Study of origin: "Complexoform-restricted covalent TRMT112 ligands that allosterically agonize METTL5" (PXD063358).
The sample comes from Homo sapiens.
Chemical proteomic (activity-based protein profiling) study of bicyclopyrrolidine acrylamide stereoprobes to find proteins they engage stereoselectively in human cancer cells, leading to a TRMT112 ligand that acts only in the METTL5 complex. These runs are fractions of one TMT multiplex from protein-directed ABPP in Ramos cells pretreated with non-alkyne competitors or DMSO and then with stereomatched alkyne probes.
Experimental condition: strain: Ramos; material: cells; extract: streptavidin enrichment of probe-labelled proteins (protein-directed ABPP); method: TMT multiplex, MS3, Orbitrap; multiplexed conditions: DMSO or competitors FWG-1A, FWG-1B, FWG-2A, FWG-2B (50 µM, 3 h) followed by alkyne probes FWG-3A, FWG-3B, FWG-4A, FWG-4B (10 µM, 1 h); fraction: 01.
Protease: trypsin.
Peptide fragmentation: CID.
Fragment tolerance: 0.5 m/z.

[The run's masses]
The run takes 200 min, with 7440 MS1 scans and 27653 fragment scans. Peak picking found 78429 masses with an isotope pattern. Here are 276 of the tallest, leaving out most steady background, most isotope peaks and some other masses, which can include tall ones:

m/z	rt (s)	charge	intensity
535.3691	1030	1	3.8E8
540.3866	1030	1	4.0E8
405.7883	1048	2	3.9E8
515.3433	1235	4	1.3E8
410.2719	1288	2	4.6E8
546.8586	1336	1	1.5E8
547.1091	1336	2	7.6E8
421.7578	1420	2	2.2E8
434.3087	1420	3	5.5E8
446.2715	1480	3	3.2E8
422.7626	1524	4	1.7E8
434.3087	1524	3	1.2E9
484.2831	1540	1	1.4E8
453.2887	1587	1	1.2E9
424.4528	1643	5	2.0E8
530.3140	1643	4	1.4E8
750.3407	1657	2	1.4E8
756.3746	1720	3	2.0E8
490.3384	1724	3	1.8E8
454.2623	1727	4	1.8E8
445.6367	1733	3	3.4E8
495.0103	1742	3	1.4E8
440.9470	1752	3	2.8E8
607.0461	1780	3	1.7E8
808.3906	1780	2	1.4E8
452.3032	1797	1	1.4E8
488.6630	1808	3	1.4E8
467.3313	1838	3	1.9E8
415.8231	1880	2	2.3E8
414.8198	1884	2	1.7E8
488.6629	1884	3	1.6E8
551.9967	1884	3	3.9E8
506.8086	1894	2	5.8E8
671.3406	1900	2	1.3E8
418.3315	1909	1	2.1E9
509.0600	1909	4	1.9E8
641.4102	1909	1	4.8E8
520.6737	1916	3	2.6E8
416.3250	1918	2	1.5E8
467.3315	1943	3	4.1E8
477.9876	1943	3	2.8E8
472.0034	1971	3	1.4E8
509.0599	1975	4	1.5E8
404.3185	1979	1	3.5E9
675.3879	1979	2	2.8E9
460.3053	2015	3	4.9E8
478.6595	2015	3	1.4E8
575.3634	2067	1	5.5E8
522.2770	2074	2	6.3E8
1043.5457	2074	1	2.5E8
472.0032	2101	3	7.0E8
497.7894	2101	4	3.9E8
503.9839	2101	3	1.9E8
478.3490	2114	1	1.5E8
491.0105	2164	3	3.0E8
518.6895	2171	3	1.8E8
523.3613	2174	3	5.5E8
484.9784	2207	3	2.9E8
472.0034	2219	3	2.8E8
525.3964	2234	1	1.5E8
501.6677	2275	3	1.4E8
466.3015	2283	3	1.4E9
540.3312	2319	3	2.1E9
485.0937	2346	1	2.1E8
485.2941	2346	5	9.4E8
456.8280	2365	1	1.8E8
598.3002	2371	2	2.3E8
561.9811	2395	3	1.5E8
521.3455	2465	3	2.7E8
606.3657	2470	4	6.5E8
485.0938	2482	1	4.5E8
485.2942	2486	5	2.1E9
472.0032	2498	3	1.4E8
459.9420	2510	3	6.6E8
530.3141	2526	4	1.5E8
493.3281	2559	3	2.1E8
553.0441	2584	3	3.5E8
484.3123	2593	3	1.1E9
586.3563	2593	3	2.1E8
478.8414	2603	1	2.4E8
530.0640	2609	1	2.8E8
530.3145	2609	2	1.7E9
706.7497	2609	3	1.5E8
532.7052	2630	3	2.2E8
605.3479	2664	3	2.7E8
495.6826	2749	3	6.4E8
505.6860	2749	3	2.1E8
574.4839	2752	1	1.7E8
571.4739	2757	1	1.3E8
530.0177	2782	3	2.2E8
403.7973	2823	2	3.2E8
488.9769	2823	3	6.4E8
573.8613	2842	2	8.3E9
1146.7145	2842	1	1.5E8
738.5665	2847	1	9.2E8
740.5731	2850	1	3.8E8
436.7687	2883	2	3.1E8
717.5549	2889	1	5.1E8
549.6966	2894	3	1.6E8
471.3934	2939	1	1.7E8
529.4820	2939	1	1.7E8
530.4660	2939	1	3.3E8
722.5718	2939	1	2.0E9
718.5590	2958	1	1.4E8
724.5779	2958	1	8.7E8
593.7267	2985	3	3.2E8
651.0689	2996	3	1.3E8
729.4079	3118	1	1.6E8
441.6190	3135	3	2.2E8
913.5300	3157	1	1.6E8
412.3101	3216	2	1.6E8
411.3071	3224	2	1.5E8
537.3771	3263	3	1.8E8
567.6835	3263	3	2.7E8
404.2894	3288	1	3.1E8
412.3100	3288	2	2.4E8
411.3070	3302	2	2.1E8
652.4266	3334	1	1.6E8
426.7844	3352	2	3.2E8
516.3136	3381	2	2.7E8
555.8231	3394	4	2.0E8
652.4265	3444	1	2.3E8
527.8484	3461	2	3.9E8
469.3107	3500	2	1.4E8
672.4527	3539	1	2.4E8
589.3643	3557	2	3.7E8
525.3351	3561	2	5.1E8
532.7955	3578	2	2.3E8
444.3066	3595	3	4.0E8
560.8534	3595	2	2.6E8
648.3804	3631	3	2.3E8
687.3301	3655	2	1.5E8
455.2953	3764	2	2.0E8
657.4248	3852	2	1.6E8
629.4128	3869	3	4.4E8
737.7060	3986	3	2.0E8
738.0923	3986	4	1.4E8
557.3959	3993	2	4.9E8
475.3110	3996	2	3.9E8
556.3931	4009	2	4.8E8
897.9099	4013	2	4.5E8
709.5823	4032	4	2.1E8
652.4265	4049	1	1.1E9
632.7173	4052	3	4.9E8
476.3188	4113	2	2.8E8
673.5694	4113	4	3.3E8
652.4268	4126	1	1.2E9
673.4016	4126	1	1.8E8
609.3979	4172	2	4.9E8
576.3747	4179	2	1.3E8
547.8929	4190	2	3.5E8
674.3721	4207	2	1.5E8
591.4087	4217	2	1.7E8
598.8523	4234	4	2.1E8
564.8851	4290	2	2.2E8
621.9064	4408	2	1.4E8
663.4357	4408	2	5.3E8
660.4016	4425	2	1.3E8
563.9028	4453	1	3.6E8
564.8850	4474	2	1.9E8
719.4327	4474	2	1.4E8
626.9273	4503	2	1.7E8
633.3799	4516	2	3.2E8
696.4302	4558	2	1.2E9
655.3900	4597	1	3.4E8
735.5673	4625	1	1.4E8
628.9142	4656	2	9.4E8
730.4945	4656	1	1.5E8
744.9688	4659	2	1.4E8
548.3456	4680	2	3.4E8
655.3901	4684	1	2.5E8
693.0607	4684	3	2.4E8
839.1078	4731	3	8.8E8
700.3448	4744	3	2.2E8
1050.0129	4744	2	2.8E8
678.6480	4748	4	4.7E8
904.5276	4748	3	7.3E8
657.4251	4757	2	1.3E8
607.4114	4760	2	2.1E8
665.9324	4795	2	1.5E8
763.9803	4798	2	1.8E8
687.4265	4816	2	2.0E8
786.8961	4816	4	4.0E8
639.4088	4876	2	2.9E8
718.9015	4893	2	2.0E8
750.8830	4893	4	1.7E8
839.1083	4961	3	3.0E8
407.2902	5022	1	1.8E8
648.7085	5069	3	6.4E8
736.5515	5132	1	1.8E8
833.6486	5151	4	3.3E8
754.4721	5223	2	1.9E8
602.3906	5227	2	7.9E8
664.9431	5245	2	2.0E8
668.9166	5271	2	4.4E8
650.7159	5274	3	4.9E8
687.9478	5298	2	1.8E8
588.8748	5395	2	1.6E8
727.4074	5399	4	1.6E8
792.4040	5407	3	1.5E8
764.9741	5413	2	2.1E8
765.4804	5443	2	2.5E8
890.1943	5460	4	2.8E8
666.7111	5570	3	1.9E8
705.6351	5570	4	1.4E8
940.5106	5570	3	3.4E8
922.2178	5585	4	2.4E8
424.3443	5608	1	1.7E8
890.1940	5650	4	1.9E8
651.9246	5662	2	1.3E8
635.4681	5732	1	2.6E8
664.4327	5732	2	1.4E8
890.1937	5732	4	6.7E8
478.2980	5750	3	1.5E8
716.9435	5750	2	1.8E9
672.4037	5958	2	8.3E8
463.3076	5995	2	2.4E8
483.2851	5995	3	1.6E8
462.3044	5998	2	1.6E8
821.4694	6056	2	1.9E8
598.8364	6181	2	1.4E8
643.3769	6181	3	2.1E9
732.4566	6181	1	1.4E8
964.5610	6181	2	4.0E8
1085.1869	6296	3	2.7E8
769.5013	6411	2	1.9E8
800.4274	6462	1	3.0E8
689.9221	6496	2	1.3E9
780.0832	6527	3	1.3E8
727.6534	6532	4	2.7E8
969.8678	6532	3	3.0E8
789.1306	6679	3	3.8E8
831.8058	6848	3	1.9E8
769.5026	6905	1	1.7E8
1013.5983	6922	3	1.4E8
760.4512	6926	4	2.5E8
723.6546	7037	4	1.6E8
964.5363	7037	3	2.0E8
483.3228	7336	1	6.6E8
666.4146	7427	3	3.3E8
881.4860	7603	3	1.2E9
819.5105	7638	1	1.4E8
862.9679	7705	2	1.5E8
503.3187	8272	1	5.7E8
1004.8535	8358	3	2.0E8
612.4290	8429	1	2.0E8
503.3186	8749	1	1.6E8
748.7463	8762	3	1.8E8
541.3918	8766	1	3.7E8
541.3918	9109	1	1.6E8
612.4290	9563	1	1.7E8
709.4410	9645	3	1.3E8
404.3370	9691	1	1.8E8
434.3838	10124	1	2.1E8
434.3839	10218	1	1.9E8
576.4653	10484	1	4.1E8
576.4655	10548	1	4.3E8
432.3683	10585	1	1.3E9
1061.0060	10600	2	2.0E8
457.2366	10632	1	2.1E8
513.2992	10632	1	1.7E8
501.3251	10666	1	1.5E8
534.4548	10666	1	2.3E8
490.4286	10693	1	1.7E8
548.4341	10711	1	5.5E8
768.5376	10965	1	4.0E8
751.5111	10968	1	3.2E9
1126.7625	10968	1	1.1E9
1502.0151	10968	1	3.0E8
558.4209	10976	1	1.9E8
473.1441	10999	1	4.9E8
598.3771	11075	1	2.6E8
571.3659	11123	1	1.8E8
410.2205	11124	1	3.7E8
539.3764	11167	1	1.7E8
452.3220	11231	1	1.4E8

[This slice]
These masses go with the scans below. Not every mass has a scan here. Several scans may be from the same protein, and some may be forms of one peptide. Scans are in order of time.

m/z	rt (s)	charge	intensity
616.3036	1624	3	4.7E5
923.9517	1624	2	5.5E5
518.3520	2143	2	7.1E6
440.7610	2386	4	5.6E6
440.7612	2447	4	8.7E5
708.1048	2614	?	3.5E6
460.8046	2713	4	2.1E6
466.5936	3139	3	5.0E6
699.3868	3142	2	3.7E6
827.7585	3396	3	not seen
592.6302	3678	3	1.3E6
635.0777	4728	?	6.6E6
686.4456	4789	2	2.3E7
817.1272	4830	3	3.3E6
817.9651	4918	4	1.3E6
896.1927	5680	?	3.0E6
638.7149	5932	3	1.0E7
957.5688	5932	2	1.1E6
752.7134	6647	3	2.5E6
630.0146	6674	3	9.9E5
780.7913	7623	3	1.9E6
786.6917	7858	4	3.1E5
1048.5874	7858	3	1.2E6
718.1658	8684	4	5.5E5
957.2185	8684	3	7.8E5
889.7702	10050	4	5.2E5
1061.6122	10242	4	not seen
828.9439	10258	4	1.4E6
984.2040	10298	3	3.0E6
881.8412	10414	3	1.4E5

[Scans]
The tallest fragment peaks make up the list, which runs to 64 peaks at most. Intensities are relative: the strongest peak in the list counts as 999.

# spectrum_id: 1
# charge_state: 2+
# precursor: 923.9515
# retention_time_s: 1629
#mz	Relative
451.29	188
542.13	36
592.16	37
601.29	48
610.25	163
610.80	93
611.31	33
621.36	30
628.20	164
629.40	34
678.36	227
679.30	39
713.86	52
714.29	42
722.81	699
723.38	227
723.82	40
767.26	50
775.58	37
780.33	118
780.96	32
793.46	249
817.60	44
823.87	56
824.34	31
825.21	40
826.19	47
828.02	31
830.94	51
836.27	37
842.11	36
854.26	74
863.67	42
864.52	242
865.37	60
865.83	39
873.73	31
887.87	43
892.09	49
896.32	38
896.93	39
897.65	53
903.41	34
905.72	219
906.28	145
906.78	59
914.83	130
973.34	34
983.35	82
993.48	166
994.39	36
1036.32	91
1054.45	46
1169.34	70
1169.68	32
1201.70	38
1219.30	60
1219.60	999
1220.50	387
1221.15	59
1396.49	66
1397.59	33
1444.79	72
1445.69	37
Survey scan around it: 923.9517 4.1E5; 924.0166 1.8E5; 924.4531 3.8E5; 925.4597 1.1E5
Assigned peaks:
451.29: y1
621.36: y3
678.36: y4
793.46: y5
864.52: y6
993.48: y7
1219.60: y9
610.80: y9++
1444.79: y11
722.81: y11++
780.33: y12++
823.87: y13++
628.20: b6
854.26: b8
983.35: b9
1054.45: b10
1169.34: b11
1396.49: b14
836.27: b8-H2O
1036.32: b10-H2O
914.83: precursor-H2O++
629.40: b6 13C
679.30: y4 13C
865.37: y6 13C
994.39: y7 13C
1220.50: y9 13C
1397.59: b14 13C
1445.69: y11 13C
Candidates: {"EASDPQPEEADGGLK[TMTpro]": "99%"}

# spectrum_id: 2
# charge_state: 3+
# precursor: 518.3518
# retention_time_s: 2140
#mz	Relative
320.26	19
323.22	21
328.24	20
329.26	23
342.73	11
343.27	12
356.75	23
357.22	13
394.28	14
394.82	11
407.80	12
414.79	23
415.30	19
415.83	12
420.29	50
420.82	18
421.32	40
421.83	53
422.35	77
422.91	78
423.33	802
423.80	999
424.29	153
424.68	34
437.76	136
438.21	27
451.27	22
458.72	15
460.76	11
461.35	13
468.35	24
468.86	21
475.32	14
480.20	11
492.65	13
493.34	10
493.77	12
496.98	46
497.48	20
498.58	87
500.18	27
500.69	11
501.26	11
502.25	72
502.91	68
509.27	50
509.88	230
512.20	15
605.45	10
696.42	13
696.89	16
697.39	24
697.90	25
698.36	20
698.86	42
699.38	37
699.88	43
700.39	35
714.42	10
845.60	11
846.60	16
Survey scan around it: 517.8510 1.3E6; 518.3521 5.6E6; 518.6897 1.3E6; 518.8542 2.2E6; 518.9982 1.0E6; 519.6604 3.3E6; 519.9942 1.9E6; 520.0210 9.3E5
Assigned peaks: no assignments
Candidates: none found

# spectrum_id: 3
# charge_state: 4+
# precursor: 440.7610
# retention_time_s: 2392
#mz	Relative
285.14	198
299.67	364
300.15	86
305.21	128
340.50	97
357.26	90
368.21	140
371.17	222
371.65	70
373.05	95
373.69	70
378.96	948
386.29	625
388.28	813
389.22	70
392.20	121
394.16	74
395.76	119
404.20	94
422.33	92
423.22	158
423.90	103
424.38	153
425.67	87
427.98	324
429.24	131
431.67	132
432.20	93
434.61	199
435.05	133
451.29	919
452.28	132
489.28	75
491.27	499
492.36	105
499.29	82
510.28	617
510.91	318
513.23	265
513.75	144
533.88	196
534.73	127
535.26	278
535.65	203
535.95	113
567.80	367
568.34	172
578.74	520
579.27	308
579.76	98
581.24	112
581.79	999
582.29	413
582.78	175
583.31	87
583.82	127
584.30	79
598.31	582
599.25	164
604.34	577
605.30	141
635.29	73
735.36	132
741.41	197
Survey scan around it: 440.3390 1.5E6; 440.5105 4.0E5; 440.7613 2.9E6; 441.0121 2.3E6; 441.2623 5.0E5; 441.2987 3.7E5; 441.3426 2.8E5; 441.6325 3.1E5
Assigned peaks:
451.29: y1
598.31: y2
299.67: y2++
735.36: y3
510.28: y5++
578.74: y6++
386.29: y6+++
635.29: y7++
392.20: b1
491.27: b2
604.34: b3
741.41: b4
371.17: b4++
513.23: b6++
581.79: b7++
388.28: b7+++
452.28: y1 13C
492.36: b2 13C
599.25: y2 13C
605.30: b3 13C
Candidates: {"[TMTpro]-SVLHHFHFK[TMTpro]": "99%"}

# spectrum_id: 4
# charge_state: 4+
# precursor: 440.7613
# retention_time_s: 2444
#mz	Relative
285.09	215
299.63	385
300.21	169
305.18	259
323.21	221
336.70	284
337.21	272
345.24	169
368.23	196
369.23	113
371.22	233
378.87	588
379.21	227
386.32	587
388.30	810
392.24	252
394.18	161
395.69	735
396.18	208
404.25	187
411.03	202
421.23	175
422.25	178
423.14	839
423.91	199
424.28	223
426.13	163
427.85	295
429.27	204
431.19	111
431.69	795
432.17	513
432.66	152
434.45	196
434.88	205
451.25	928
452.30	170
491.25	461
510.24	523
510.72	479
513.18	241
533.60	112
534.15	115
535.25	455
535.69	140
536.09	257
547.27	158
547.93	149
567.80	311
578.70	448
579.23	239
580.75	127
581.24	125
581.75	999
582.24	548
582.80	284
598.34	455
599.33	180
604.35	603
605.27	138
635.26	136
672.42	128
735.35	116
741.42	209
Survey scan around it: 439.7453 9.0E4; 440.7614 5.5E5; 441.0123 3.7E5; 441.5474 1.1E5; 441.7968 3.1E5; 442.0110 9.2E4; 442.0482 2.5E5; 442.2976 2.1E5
The same precursor as scan 3. The peaks in common include scan 3's b7+++, y1, y2, y3, y5++, y6++, y6+++ and y7++.
Assigned peaks:
451.25: y1
598.34: y2
735.35: y3
510.24: y5++
578.70: y6++
386.32: y6+++
635.26: y7++
392.24: b1
491.25: b2
604.35: b3
741.42: b4
371.22: b4++
581.75: b7++
388.30: b7+++
452.30: y1 13C
599.33: y2 13C
605.27: b3 13C
Candidates: {"[TMTpro]-SVLHHFHFK[TMTpro]": "99%"}

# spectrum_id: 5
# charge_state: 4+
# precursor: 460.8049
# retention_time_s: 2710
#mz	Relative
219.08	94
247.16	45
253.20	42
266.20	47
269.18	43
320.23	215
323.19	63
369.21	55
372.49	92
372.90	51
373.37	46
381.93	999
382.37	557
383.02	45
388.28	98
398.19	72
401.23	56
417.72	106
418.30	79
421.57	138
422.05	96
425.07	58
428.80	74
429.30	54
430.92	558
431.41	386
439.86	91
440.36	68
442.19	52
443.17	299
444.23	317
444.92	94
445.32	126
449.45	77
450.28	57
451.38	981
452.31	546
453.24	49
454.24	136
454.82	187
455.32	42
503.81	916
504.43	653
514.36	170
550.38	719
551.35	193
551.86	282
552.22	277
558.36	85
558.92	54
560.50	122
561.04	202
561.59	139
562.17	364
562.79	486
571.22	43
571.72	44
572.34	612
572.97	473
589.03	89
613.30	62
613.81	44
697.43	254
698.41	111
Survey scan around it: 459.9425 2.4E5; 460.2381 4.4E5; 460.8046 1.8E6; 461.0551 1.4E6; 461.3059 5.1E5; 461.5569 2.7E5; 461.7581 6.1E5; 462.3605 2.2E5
Assigned peaks:
451.38: y1
550.38: y2
697.43: y3
417.72: y4++
552.22: y7++
454.24: b3++
503.81: b4++
572.34: b5++
551.35: y2 13C
698.41: y3 13C
Candidates: {"[TMTpro]-K[TMTpro]VAVHFVK[TMTpro]": "95%"}

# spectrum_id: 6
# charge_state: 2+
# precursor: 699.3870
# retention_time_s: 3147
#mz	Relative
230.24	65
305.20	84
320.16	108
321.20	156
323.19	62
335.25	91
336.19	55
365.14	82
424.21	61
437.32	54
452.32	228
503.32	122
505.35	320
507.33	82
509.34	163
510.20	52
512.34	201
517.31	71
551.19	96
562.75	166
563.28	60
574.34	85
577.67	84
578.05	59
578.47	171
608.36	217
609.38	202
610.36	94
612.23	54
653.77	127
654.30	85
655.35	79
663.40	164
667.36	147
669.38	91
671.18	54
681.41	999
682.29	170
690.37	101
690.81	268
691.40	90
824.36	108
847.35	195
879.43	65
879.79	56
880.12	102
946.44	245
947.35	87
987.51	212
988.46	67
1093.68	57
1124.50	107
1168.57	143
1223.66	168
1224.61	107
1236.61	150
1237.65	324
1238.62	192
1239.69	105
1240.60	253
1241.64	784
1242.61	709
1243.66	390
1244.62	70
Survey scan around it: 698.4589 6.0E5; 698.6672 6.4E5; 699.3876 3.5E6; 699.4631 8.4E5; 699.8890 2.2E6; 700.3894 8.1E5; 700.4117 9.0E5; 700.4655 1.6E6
Assigned peaks:
574.34: y4
847.35: y6
946.44: y7
452.32: b1
824.36: b4
987.51: b5
1124.50: b6
562.75: b6++
1223.66: b7
612.23: b7++
669.38: y5-H2O
690.37: precursor-H2O++
947.35: y7 13C
988.46: b5 13C
1224.61: b7 13C
Candidates: {"[TMTpro]-FVC[Carbamidomethyl]IYHVR": "98%"}

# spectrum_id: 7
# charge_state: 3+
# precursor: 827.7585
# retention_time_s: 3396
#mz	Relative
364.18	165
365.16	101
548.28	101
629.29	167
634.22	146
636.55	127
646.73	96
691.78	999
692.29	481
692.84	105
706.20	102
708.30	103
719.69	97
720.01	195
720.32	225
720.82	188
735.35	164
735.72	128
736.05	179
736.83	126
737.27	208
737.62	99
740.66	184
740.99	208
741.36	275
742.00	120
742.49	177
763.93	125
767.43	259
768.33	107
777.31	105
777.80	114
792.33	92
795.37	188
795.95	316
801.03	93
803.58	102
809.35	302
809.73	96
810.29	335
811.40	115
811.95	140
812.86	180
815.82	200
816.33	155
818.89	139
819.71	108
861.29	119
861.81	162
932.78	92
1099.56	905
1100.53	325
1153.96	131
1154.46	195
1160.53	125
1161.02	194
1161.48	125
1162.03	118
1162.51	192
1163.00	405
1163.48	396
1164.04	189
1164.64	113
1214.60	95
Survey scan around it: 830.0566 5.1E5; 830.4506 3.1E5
Assigned peaks:
629.29: y6
1099.56: y11
1214.60: y12
691.78: b9++
720.32: b10++
777.31: b11++
1154.46: b19++
811.95: y15++ or b12-H2O++
1100.53: y11 13C
Candidates: {"[TMTpro]-RGNLNFTC[Carbamidomethyl]DGNSVISPVGNR": "90%"}

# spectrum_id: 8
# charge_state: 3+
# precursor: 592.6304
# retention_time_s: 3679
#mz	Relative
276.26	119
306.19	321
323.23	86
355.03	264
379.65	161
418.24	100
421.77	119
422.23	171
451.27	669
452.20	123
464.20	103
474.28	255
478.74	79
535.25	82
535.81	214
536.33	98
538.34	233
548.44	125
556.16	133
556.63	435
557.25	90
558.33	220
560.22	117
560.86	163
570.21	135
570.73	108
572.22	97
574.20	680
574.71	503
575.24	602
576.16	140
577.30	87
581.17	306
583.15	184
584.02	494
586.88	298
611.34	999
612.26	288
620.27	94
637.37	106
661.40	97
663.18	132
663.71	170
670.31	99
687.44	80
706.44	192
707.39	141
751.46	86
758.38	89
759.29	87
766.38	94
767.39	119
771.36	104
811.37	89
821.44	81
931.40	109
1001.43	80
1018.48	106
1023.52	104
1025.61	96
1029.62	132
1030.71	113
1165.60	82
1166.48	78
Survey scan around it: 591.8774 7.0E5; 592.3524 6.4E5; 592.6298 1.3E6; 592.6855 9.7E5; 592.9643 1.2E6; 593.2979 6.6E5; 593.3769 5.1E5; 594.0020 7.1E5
Assigned peaks:
451.27: y1
611.34: y2
306.19: y2++
758.38: y3
670.31: b3
771.36: b4
931.40: b5
1018.48: b6
1165.60: b7
574.20: b7-H2O++
663.18: y8++ or b8++
586.88: precursor-H2O+++
612.26: y2 13C
Candidates: {"[TMTpro]-M[Oxidation]AFTC[Carbamidomethyl]SFC[Carbamidomethyl]K[TMTpro]": "99%"}

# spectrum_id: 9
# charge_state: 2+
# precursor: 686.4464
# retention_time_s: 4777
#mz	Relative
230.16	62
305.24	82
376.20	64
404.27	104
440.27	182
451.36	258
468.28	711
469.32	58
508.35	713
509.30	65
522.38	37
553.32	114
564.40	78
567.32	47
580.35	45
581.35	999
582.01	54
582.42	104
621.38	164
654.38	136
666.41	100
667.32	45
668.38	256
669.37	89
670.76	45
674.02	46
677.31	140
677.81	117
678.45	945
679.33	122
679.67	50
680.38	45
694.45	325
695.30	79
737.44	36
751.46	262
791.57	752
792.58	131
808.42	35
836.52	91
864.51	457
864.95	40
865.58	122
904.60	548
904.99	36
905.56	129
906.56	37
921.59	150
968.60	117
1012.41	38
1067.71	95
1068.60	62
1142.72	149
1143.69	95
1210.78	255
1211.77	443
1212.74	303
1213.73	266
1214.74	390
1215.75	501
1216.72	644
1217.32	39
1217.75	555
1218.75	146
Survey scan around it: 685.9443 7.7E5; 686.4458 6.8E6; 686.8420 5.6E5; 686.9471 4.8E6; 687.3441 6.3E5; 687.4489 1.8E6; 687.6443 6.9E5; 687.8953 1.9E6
Assigned peaks:
451.36: y1
508.35: y2
621.38: y3
678.45: y4
791.57: y5
904.60: y6
468.28: b1
581.35: b2
694.45: b3
751.46: b4
864.51: b5
921.59: b6
440.27: a1
553.32: a2
666.41: a3
836.52: a5
677.31: precursor-H2O++
469.32: b1 13C
509.30: y2 13C
679.33: y4 13C
695.30: b3 13C
792.58: y5 13C
Candidates: {"[TMTpro]-YIIGIGK[TMTpro]": "99%"}

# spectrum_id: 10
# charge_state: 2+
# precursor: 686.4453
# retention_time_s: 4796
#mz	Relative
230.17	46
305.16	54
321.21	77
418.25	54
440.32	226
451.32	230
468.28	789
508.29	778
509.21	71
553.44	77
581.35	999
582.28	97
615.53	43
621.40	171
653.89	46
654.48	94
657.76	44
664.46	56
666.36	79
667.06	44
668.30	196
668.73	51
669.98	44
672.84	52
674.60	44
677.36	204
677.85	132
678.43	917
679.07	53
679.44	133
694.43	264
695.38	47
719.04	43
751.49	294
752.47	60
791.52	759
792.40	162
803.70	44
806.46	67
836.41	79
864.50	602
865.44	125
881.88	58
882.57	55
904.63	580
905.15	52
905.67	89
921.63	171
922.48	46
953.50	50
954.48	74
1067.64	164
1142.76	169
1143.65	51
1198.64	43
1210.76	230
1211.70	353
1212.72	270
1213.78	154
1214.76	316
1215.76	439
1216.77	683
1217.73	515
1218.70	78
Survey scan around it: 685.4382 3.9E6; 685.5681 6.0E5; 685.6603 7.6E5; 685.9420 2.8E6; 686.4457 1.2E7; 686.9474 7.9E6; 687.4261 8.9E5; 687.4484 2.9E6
Same precursor as scan 9 and at about the same time. Recurring here: scan 9's b5, b6, y1, y2, y3, y4, y5 and y6.
Assigned peaks:
451.32: y1
508.29: y2
621.40: y3
678.43: y4
791.52: y5
904.63: y6
468.28: b1
581.35: b2
694.43: b3
751.49: b4
864.50: b5
921.63: b6
440.32: a1
553.44: a2
666.36: a3
677.36: precursor-H2O++
509.21: y2 13C
582.28: b2 13C
695.38: b3 13C
752.47: b4 13C
792.40: y5 13C
865.44: b5 13C
922.48: b6 13C
Candidates: {"[TMTpro]-YIIGIGK[TMTpro]": "99%"}

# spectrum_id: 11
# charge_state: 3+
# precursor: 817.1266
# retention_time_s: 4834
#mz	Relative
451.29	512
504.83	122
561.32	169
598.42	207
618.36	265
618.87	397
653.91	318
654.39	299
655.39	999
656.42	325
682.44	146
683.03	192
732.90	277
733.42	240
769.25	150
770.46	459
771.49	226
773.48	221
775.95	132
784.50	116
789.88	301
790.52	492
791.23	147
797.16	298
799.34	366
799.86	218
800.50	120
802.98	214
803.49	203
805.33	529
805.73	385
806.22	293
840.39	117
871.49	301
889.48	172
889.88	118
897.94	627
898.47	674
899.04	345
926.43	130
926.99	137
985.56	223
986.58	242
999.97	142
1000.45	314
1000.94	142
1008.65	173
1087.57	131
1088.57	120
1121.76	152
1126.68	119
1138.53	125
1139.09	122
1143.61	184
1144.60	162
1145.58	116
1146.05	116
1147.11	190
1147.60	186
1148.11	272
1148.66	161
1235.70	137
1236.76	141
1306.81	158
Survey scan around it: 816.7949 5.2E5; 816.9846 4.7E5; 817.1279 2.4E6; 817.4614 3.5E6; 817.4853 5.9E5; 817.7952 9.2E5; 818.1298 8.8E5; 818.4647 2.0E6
Assigned peaks:
451.29: y1
598.42: y2
655.39: y3
770.46: y4
871.49: y5
985.56: y6
1143.61: y8
1008.65: b6
504.83: b6++
1121.76: b7
561.32: b7++
1235.70: b8
618.87: b8++
1306.81: b9
653.91: b9++
682.44: b10++
732.90: b11++
789.88: b12++
840.39: b13++
898.47: b14++
926.99: b15++
1000.45: b16++
656.42: y3 13C
771.49: y4 13C
1144.60: y8 13C
Candidates: {"[TMTpro]-RVYATILNAGTNTDGFK[TMTpro]": "99%"}

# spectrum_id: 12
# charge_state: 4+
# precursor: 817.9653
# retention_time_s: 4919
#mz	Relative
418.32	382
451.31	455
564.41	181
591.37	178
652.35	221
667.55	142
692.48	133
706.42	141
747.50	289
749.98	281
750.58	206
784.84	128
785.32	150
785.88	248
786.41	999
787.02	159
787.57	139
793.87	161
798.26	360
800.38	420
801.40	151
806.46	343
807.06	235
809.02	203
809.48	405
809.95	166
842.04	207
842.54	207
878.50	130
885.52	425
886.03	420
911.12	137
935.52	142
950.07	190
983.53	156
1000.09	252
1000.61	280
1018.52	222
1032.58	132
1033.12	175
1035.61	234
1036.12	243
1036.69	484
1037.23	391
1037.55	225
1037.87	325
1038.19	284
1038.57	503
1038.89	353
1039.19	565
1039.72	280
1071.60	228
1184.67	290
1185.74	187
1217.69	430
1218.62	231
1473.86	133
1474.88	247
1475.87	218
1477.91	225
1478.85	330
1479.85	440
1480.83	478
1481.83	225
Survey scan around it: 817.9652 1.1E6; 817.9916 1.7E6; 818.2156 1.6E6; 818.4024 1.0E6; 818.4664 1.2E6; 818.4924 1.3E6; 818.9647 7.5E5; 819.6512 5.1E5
Assigned peaks:
451.31: y1
806.46: y9++
885.52: y11++
1000.09: y13++
1035.61: y14++
798.26: y17+++
418.32: b1
747.50: b4
878.50: b5
935.52: b6
1036.69: b7
750.58: b11++
793.87: b12++
1018.52: b7-H2O
1184.67: b20-H2O++
Candidates: {"[TMTpro]-LVTEMGTYATQSALSSSRPTK[TMTpro]K[TMTpro]": "99%"}

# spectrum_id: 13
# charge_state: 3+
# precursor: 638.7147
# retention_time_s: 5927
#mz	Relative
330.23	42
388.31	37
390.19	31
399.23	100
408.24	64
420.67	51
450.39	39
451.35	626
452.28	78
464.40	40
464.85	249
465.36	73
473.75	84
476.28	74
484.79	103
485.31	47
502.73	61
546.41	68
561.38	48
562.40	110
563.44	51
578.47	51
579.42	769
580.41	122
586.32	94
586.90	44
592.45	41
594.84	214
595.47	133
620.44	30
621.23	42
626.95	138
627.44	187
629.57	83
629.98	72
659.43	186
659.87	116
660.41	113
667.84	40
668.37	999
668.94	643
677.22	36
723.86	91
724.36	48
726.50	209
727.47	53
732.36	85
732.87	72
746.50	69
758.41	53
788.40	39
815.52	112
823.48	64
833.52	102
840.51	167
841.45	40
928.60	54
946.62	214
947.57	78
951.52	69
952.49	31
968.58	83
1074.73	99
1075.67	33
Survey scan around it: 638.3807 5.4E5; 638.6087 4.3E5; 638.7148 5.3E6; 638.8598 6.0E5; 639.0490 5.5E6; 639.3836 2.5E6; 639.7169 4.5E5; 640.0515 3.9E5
Assigned peaks:
451.35: y1
579.42: y2
726.50: y3
840.51: y4
968.58: y5
484.79: y5++
546.41: b3
659.43: b4
746.50: b5
833.52: b6
946.62: b7
473.75: b7++
1074.73: b8
594.84: b9++
668.37: b10++
561.38: y2-H2O
562.40: y2-NH3
823.48: y4-NH3
951.52: y5-NH3
815.52: b6-H2O
928.60: b7-H2O
464.85: b7-H2O++
452.28: y1 13C
563.44: y2-NH3 13C
580.41: y2 13C
727.47: y3 13C
841.45: y4 13C
947.57: b7 13C
952.49: y5-NH3 13C
1075.67: b8 13C
Candidates: {"[TMTpro]-GALLSSIQNFQK[TMTpro]": "99%"}

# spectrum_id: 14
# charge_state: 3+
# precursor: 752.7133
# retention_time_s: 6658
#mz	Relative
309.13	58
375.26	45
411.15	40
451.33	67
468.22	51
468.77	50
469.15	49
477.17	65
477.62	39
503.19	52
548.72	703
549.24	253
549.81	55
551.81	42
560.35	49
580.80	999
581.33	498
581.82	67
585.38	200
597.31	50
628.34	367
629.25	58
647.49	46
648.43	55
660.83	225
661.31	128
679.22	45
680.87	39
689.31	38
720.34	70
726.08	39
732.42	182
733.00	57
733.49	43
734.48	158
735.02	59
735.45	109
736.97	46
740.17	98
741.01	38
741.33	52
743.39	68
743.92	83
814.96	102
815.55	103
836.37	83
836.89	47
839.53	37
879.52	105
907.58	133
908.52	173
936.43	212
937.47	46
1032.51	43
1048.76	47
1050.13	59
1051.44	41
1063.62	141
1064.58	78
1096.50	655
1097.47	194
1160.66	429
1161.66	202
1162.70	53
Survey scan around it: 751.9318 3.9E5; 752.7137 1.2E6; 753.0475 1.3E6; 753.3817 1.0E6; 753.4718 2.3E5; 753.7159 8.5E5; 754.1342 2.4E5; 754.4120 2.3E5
Assigned peaks:
375.26: y3
585.38: y5
732.42: y6
879.52: y7
1063.62: y9
1160.66: y10
580.80: y10++
660.83: y11++
814.96: y14++
468.22: b1
628.34: b2
936.43: b5
1096.50: b6
548.72: b6++
689.31: b9++
836.37: b11++
1032.51: b15-H2O++
908.52: a5
629.25: b2 13C
937.47: b5 13C
1064.58: y9 13C
1097.47: b6 13C
1161.66: y10 13C
Candidates: {"[TMTpro]-YC[Carbamidomethyl]PPNC[Carbamidomethyl]PPSFFPITVR": "99%"}

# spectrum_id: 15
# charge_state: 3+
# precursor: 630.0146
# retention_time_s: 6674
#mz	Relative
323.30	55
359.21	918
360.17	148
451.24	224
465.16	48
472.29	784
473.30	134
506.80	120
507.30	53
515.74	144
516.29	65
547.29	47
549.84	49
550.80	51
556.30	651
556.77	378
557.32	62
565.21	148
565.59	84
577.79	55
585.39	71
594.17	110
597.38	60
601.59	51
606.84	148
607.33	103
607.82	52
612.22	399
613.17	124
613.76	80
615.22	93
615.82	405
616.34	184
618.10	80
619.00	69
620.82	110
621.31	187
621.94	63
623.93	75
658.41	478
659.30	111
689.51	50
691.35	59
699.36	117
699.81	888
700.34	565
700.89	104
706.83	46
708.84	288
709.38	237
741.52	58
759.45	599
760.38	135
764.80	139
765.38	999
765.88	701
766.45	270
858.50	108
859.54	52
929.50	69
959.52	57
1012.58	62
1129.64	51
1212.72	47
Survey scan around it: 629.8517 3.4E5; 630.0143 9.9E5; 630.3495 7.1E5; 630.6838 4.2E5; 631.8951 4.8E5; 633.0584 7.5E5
Assigned peaks:
359.21: y3
472.29: y4
658.41: y5
759.45: y6
858.50: y7
959.52: y8
929.50: b6
515.74: b7++
1129.64: b8
565.21: b8++
615.82: b9++
708.84: b10++
765.38: b11++
691.35: b4-H2O
1012.58: b7-H2O
506.80: b7-H2O++
556.30: b8-H2O++
1212.72: b9-H2O
606.84: b9-H2O++
699.81: b10-H2O++
360.17: y3 13C
473.30: y4 13C
659.30: y5 13C
760.38: y6 13C
859.54: y7 13C
Candidates: {"[TMTpro]-AGYLGYTVTWLPSR": "99%"}

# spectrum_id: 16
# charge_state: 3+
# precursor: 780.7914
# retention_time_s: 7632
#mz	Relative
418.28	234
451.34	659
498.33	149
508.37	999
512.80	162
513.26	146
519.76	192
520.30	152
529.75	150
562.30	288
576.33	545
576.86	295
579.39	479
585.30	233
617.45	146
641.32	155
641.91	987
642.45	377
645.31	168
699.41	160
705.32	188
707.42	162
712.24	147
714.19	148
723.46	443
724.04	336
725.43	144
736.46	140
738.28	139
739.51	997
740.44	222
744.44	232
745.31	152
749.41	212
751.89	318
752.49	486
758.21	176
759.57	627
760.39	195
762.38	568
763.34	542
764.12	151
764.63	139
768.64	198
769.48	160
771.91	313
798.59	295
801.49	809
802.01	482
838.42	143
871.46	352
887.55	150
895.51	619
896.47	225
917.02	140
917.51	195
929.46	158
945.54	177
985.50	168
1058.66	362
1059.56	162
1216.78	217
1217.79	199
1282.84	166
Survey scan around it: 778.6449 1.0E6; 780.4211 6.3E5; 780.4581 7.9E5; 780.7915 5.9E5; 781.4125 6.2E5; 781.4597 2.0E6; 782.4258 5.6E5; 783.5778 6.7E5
Assigned peaks:
451.34: y1
508.37: y2
579.39: y3
739.51: y4
838.42: y5
895.51: y6
1058.66: y7
771.91: y12++
418.28: b1
699.41: b4
798.59: b5
585.30: b9++
1282.84: b10
641.91: b10++
723.46: b11++
751.89: b12++
801.49: b13++
917.51: b15++
945.54: b16++
740.44: y4 13C
896.47: y6 13C
1059.56: y7 13C
Candidates: {"[TMTpro]-LPIAVNGSLIYGVC[Carbamidomethyl]AGK[TMTpro]": "99%"}

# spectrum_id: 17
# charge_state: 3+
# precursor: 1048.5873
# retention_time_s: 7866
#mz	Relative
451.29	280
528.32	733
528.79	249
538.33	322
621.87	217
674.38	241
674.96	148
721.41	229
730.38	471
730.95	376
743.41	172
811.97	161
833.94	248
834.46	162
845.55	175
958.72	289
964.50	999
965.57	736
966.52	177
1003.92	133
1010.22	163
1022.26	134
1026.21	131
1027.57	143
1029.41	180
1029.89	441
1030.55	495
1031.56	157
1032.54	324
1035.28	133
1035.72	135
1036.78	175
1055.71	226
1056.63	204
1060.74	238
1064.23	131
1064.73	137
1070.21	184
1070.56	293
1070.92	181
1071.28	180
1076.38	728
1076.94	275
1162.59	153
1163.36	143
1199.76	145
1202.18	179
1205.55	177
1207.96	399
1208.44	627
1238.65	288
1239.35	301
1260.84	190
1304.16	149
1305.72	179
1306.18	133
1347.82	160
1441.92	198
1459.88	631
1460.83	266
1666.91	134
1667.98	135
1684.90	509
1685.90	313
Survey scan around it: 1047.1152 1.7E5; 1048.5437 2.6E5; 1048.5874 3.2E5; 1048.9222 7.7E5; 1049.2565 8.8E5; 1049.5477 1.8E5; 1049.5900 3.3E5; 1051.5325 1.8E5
Assigned peaks:
451.29: y1
538.33: y2
958.72: y6
1055.71: y7
528.32: y7++
1199.76: y9
1459.88: y11
730.38: y11++
811.97: y12++
845.55: b5
1060.74: b8
1260.84: b10
1347.82: b11
1684.90: b14
1304.16: b23++
1441.92: y11-H2O
1666.91: b14-H2O
833.94: b14-H2O++
1460.83: y11 13C
1667.98: b14-H2O 13C
1685.90: b14 13C
Candidates: {"[TMTpro]-LLSQVSGASLSSSYPYGSPPPLISK[TMTpro]": "90%"}

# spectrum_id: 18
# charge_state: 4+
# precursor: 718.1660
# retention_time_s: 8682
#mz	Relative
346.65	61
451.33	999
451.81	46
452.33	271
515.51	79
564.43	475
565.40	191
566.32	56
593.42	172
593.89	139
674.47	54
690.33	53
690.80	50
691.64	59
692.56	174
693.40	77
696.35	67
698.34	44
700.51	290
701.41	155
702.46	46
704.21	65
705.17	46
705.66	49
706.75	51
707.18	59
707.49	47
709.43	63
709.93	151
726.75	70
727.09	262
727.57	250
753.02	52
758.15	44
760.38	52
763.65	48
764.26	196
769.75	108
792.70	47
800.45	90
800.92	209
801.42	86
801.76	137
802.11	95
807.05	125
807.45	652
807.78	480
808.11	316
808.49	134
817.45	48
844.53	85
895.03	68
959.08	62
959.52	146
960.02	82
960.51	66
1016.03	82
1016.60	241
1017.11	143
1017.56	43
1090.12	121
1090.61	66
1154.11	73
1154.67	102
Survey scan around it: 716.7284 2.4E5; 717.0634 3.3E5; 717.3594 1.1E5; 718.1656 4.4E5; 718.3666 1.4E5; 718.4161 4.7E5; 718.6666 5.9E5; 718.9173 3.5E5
Assigned peaks:
451.33: y1
564.43: y2
692.56: y3
817.45: b5
593.42: b8++
800.92: b12++
959.52: b15++
1016.03: b16++
674.47: y3-H2O
565.40: y2 13C
693.40: y3 13C
Candidates: {"[TMTpro]-DLGNLVLRPFGLSTENFQIK[TMTpro]": "99%"}

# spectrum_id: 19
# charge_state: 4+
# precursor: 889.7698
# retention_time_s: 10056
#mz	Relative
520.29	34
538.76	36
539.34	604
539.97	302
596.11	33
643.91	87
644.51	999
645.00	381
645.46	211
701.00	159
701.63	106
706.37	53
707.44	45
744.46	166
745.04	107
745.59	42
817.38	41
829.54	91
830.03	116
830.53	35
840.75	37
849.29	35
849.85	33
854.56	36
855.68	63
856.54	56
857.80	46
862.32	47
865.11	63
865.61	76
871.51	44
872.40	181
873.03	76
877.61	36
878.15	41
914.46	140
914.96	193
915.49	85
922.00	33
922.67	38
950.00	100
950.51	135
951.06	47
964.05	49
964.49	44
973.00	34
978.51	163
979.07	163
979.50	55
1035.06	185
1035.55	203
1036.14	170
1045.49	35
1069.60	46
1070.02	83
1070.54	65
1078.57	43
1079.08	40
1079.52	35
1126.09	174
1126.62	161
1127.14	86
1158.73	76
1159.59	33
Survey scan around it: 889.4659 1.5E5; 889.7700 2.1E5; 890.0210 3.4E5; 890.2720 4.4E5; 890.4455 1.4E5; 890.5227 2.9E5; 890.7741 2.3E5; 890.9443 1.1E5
Assigned peaks:
539.34: y4++
644.51: y6++
701.00: y7++
744.46: y8++
829.54: y10++
817.38: b4
1045.49: b6
1158.73: b7
914.96: b13++
950.00: b14++
978.51: b15++
1035.06: b16++
1126.09: b18-H2O++
1159.59: b7 13C
Candidates: {"[TMTpro]-YSDFDLLNNSLQIAGLSLPLPPK[TMTpro]K[TMTpro]": "90%"}

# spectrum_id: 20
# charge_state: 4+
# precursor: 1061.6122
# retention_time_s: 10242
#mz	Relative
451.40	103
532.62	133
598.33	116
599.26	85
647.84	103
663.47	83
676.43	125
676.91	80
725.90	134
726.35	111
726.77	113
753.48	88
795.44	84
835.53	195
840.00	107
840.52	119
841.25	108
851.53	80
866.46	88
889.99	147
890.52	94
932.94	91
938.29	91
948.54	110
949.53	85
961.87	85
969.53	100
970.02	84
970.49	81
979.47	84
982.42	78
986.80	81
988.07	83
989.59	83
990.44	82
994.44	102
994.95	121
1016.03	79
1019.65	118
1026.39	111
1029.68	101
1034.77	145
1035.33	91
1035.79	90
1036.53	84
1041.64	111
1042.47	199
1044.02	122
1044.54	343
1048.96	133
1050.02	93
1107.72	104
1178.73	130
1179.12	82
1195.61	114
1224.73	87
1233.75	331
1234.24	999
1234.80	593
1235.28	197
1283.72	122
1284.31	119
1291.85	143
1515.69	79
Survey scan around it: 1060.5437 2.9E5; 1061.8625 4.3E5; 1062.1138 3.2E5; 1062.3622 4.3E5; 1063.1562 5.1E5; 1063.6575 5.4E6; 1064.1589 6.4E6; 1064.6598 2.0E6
Assigned peaks:
1233.75: y19++
1283.72: y20++
795.44: b4
969.53: b6
1195.61: b8
994.95: b16++
1515.69: y25-H2O++
Candidates: {"[TMTpro]-FM[Oxidation]PVSSLIVGVDLVPIK[TMTpro]PLPNVVTLQQDITTER": "60%", "something else": "40%"}

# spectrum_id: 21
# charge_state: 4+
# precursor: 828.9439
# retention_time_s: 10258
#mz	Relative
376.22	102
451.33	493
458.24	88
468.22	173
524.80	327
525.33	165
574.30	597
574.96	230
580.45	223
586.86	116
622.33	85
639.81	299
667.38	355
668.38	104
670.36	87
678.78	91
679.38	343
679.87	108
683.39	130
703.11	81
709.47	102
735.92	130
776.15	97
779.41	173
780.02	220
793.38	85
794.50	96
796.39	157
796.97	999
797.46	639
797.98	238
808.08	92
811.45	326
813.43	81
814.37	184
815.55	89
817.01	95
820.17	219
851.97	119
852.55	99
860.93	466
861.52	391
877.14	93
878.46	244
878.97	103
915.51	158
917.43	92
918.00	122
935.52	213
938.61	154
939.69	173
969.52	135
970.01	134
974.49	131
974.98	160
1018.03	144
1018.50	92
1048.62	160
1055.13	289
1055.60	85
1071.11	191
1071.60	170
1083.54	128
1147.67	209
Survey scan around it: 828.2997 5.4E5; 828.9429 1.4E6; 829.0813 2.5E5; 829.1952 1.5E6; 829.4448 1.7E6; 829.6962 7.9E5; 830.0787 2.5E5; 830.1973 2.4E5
Assigned peaks:
451.33: y1
580.45: y2
667.38: y3
814.37: y4
915.51: y5
458.24: y5++
622.33: y9++
679.38: y10++
735.92: y11++
779.41: y12++
860.93: y13++
974.98: y15++
1018.03: y16++
1083.54: y17++
935.52: b6
1048.62: b7
524.80: b7++
1147.67: b8
574.30: b8++
796.97: b12++
878.46: b13++
1071.11: b17++
796.39: y4-H2O
917.43: y14++ or b6-H2O
668.38: y3 13C
815.55: y4 13C
Candidates: {"[TMTpro]-TTSDLLLVMSNLYSLNAGSLTM[Oxidation]SEK[TMTpro]": "99%"}

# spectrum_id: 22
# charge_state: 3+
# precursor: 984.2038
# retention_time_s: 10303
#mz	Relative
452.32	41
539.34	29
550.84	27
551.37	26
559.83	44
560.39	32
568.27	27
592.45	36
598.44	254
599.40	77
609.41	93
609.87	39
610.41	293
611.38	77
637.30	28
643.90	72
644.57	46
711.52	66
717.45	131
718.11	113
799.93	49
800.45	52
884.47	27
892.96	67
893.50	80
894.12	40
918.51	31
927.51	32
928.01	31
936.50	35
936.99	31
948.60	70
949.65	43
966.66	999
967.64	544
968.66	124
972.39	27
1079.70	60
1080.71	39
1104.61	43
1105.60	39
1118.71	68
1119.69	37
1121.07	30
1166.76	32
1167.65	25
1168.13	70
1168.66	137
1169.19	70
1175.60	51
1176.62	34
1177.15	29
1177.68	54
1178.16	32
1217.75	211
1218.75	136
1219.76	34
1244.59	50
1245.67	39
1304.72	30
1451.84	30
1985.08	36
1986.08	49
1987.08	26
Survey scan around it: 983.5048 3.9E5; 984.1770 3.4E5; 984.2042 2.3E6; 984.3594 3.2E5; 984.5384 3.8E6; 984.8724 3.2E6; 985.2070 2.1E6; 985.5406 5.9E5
Assigned peaks:
598.44: y5
711.52: y6
966.66: y9
1079.70: y10
1166.76: y11
452.32: b1
539.34: b2
610.41: b3
918.51: b6
1118.71: b8
1217.75: b9
609.41: b9++
1304.72: b10
1451.84: b11
799.93: b12++
892.96: b14++
936.50: b15++
1985.08: b16
1177.15: b20++
948.60: y9-H2O
592.45: b3-H2O
717.45: b11-H2O++
927.51: b15-H2O++
599.40: y5 13C
611.38: b3 13C
967.64: y9 13C
1080.71: y10 13C
1119.69: b8 13C
1167.65: y11 13C
1218.75: b9 13C
1986.08: b16 13C
Candidates: {"[TMTpro]-FSAPPNSLVSFFDASLPGTLPVLNR": "99%"}

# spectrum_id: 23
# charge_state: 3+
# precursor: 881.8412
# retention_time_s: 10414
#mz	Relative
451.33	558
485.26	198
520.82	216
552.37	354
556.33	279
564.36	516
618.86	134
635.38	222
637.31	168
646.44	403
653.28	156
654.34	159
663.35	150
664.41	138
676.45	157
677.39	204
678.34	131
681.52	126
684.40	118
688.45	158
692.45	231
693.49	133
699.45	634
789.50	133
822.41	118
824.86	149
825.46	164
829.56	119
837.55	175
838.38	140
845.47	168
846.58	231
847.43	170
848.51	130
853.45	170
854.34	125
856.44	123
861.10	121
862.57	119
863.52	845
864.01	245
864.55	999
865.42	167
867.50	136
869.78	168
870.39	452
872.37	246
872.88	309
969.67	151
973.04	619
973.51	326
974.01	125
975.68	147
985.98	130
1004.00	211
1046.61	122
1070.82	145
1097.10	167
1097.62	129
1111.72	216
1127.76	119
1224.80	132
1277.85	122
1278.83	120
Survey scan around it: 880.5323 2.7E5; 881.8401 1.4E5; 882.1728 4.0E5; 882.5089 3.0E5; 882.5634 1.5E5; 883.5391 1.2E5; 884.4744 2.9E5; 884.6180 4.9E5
Assigned peaks:
451.33: y1
552.37: y2
699.45: y3
1127.76: y6
564.36: y6++
646.44: b3
969.67: b6
1111.72: b8
556.33: b8++
1224.80: b9
677.39: b10++
973.04: b14++
1046.61: b15++
1097.10: b16++
867.50: y4-H2O
Candidates: {"[TMTpro]-DLIPIIAALEYNQWFTK[TMTpro]": "99%"}

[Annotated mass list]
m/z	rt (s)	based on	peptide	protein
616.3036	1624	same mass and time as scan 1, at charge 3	EASDPQPEEADGGLK[TMTpro]	CAPZA1
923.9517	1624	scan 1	EASDPQPEEADGGLK[TMTpro]	CAPZA1
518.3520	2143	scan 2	unknown	-
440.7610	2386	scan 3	[TMTpro]-SVLHHFHFK[TMTpro]	PWP2
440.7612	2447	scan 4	[TMTpro]-SVLHHFHFK[TMTpro]	PWP2
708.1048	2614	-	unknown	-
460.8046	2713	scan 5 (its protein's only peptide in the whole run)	[TMTpro]-K[TMTpro]VAVHFVK[TMTpro]	POT1 (rests on one peptide)
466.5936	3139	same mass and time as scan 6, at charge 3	[TMTpro]-FVC[Carbamidomethyl]IYHVR	PWP2
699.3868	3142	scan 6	[TMTpro]-FVC[Carbamidomethyl]IYHVR	PWP2
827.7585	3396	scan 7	[TMTpro]-RGNLNFTC[Carbamidomethyl]DGNSVISPVGNR	PWP2
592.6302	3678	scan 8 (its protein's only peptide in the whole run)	[TMTpro]-M[Oxidation]AFTC[Carbamidomethyl]SFC[Carbamidomethyl]K[TMTpro]	ZNF326 (rests on one peptide)
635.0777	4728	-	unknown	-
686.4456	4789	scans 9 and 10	[TMTpro]-YIIGIGK[TMTpro]	ITGAL
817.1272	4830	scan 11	[TMTpro]-RVYATILNAGTNTDGFK[TMTpro]	FASN
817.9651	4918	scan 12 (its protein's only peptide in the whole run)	[TMTpro]-LVTEMGTYATQSALSSSRPTK[TMTpro]K[TMTpro]	COPB1 (rests on one peptide)
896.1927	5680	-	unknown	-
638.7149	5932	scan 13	[TMTpro]-GALLSSIQNFQK[TMTpro]	PXK
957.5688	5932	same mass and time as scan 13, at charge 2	[TMTpro]-GALLSSIQNFQK[TMTpro]	PXK
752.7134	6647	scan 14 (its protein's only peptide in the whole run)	[TMTpro]-YC[Carbamidomethyl]PPNC[Carbamidomethyl]PPSFFPITVR	LIMK1 (rests on one peptide)
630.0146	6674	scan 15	[TMTpro]-AGYLGYTVTWLPSR	ITGAL
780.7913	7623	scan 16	[TMTpro]-LPIAVNGSLIYGVC[Carbamidomethyl]AGK[TMTpro]	GATB
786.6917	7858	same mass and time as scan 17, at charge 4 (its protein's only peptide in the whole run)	[TMTpro]-LLSQVSGASLSSSYPYGSPPPLISK[TMTpro]	ARID5B (rests on one peptide)
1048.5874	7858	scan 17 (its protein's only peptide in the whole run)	[TMTpro]-LLSQVSGASLSSSYPYGSPPPLISK[TMTpro]	ARID5B (rests on one peptide)
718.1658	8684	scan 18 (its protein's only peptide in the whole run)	[TMTpro]-DLGNLVLRPFGLSTENFQIK[TMTpro]	TTC1 (rests on one peptide)
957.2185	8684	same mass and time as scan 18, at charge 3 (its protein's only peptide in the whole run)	[TMTpro]-DLGNLVLRPFGLSTENFQIK[TMTpro]	TTC1 (rests on one peptide)
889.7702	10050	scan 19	[TMTpro]-YSDFDLLNNSLQIAGLSLPLPPK[TMTpro]K[TMTpro]	PXK
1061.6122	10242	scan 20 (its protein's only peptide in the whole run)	[TMTpro]-FM[Oxidation]PVSSLIVGVDLVPIK[TMTpro]PLPNVVTLQQDITTER (uncertain)	FTSJ3, if the peptide is right (rests on one peptide)
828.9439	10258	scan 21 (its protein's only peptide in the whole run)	[TMTpro]-TTSDLLLVMSNLYSLNAGSLTM[Oxidation]SEK[TMTpro]	UGP2 (rests on one peptide)
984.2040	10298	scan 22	[TMTpro]-FSAPPNSLVSFFDASLPGTLPVLNR	GATB
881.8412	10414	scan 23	[TMTpro]-DLIPIIAALEYNQWFTK[TMTpro]	CARMIL1

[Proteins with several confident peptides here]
- Scans 3, 4, 6 and 7: 3 peptides of Periodic tryptophan protein 2 homolog (PWP2, Q15269). These scans cover residues 17-36, 88-96 and 628-635 of its 919 residues.
- Scans 9, 10 and 15: 2 peptides of Integrin alpha-L (ITGAL, P20701). These scans cover residues 282-288 and 401-414 of its 1170 residues.
- Scans 13 and 19: 2 peptides of PX domain-containing protein kinase-like protein (PXK, Q7Z7A4). These scans cover residues 56-79 and 550-561 of its 578 residues.
- Scans 16 and 22: 2 peptides of Glutamyl-tRNA(Gln) amidotransferase subunit B, mitochondrial (GATB, O75879). These scans cover residues 89-113 and 157-173 of its 557 residues.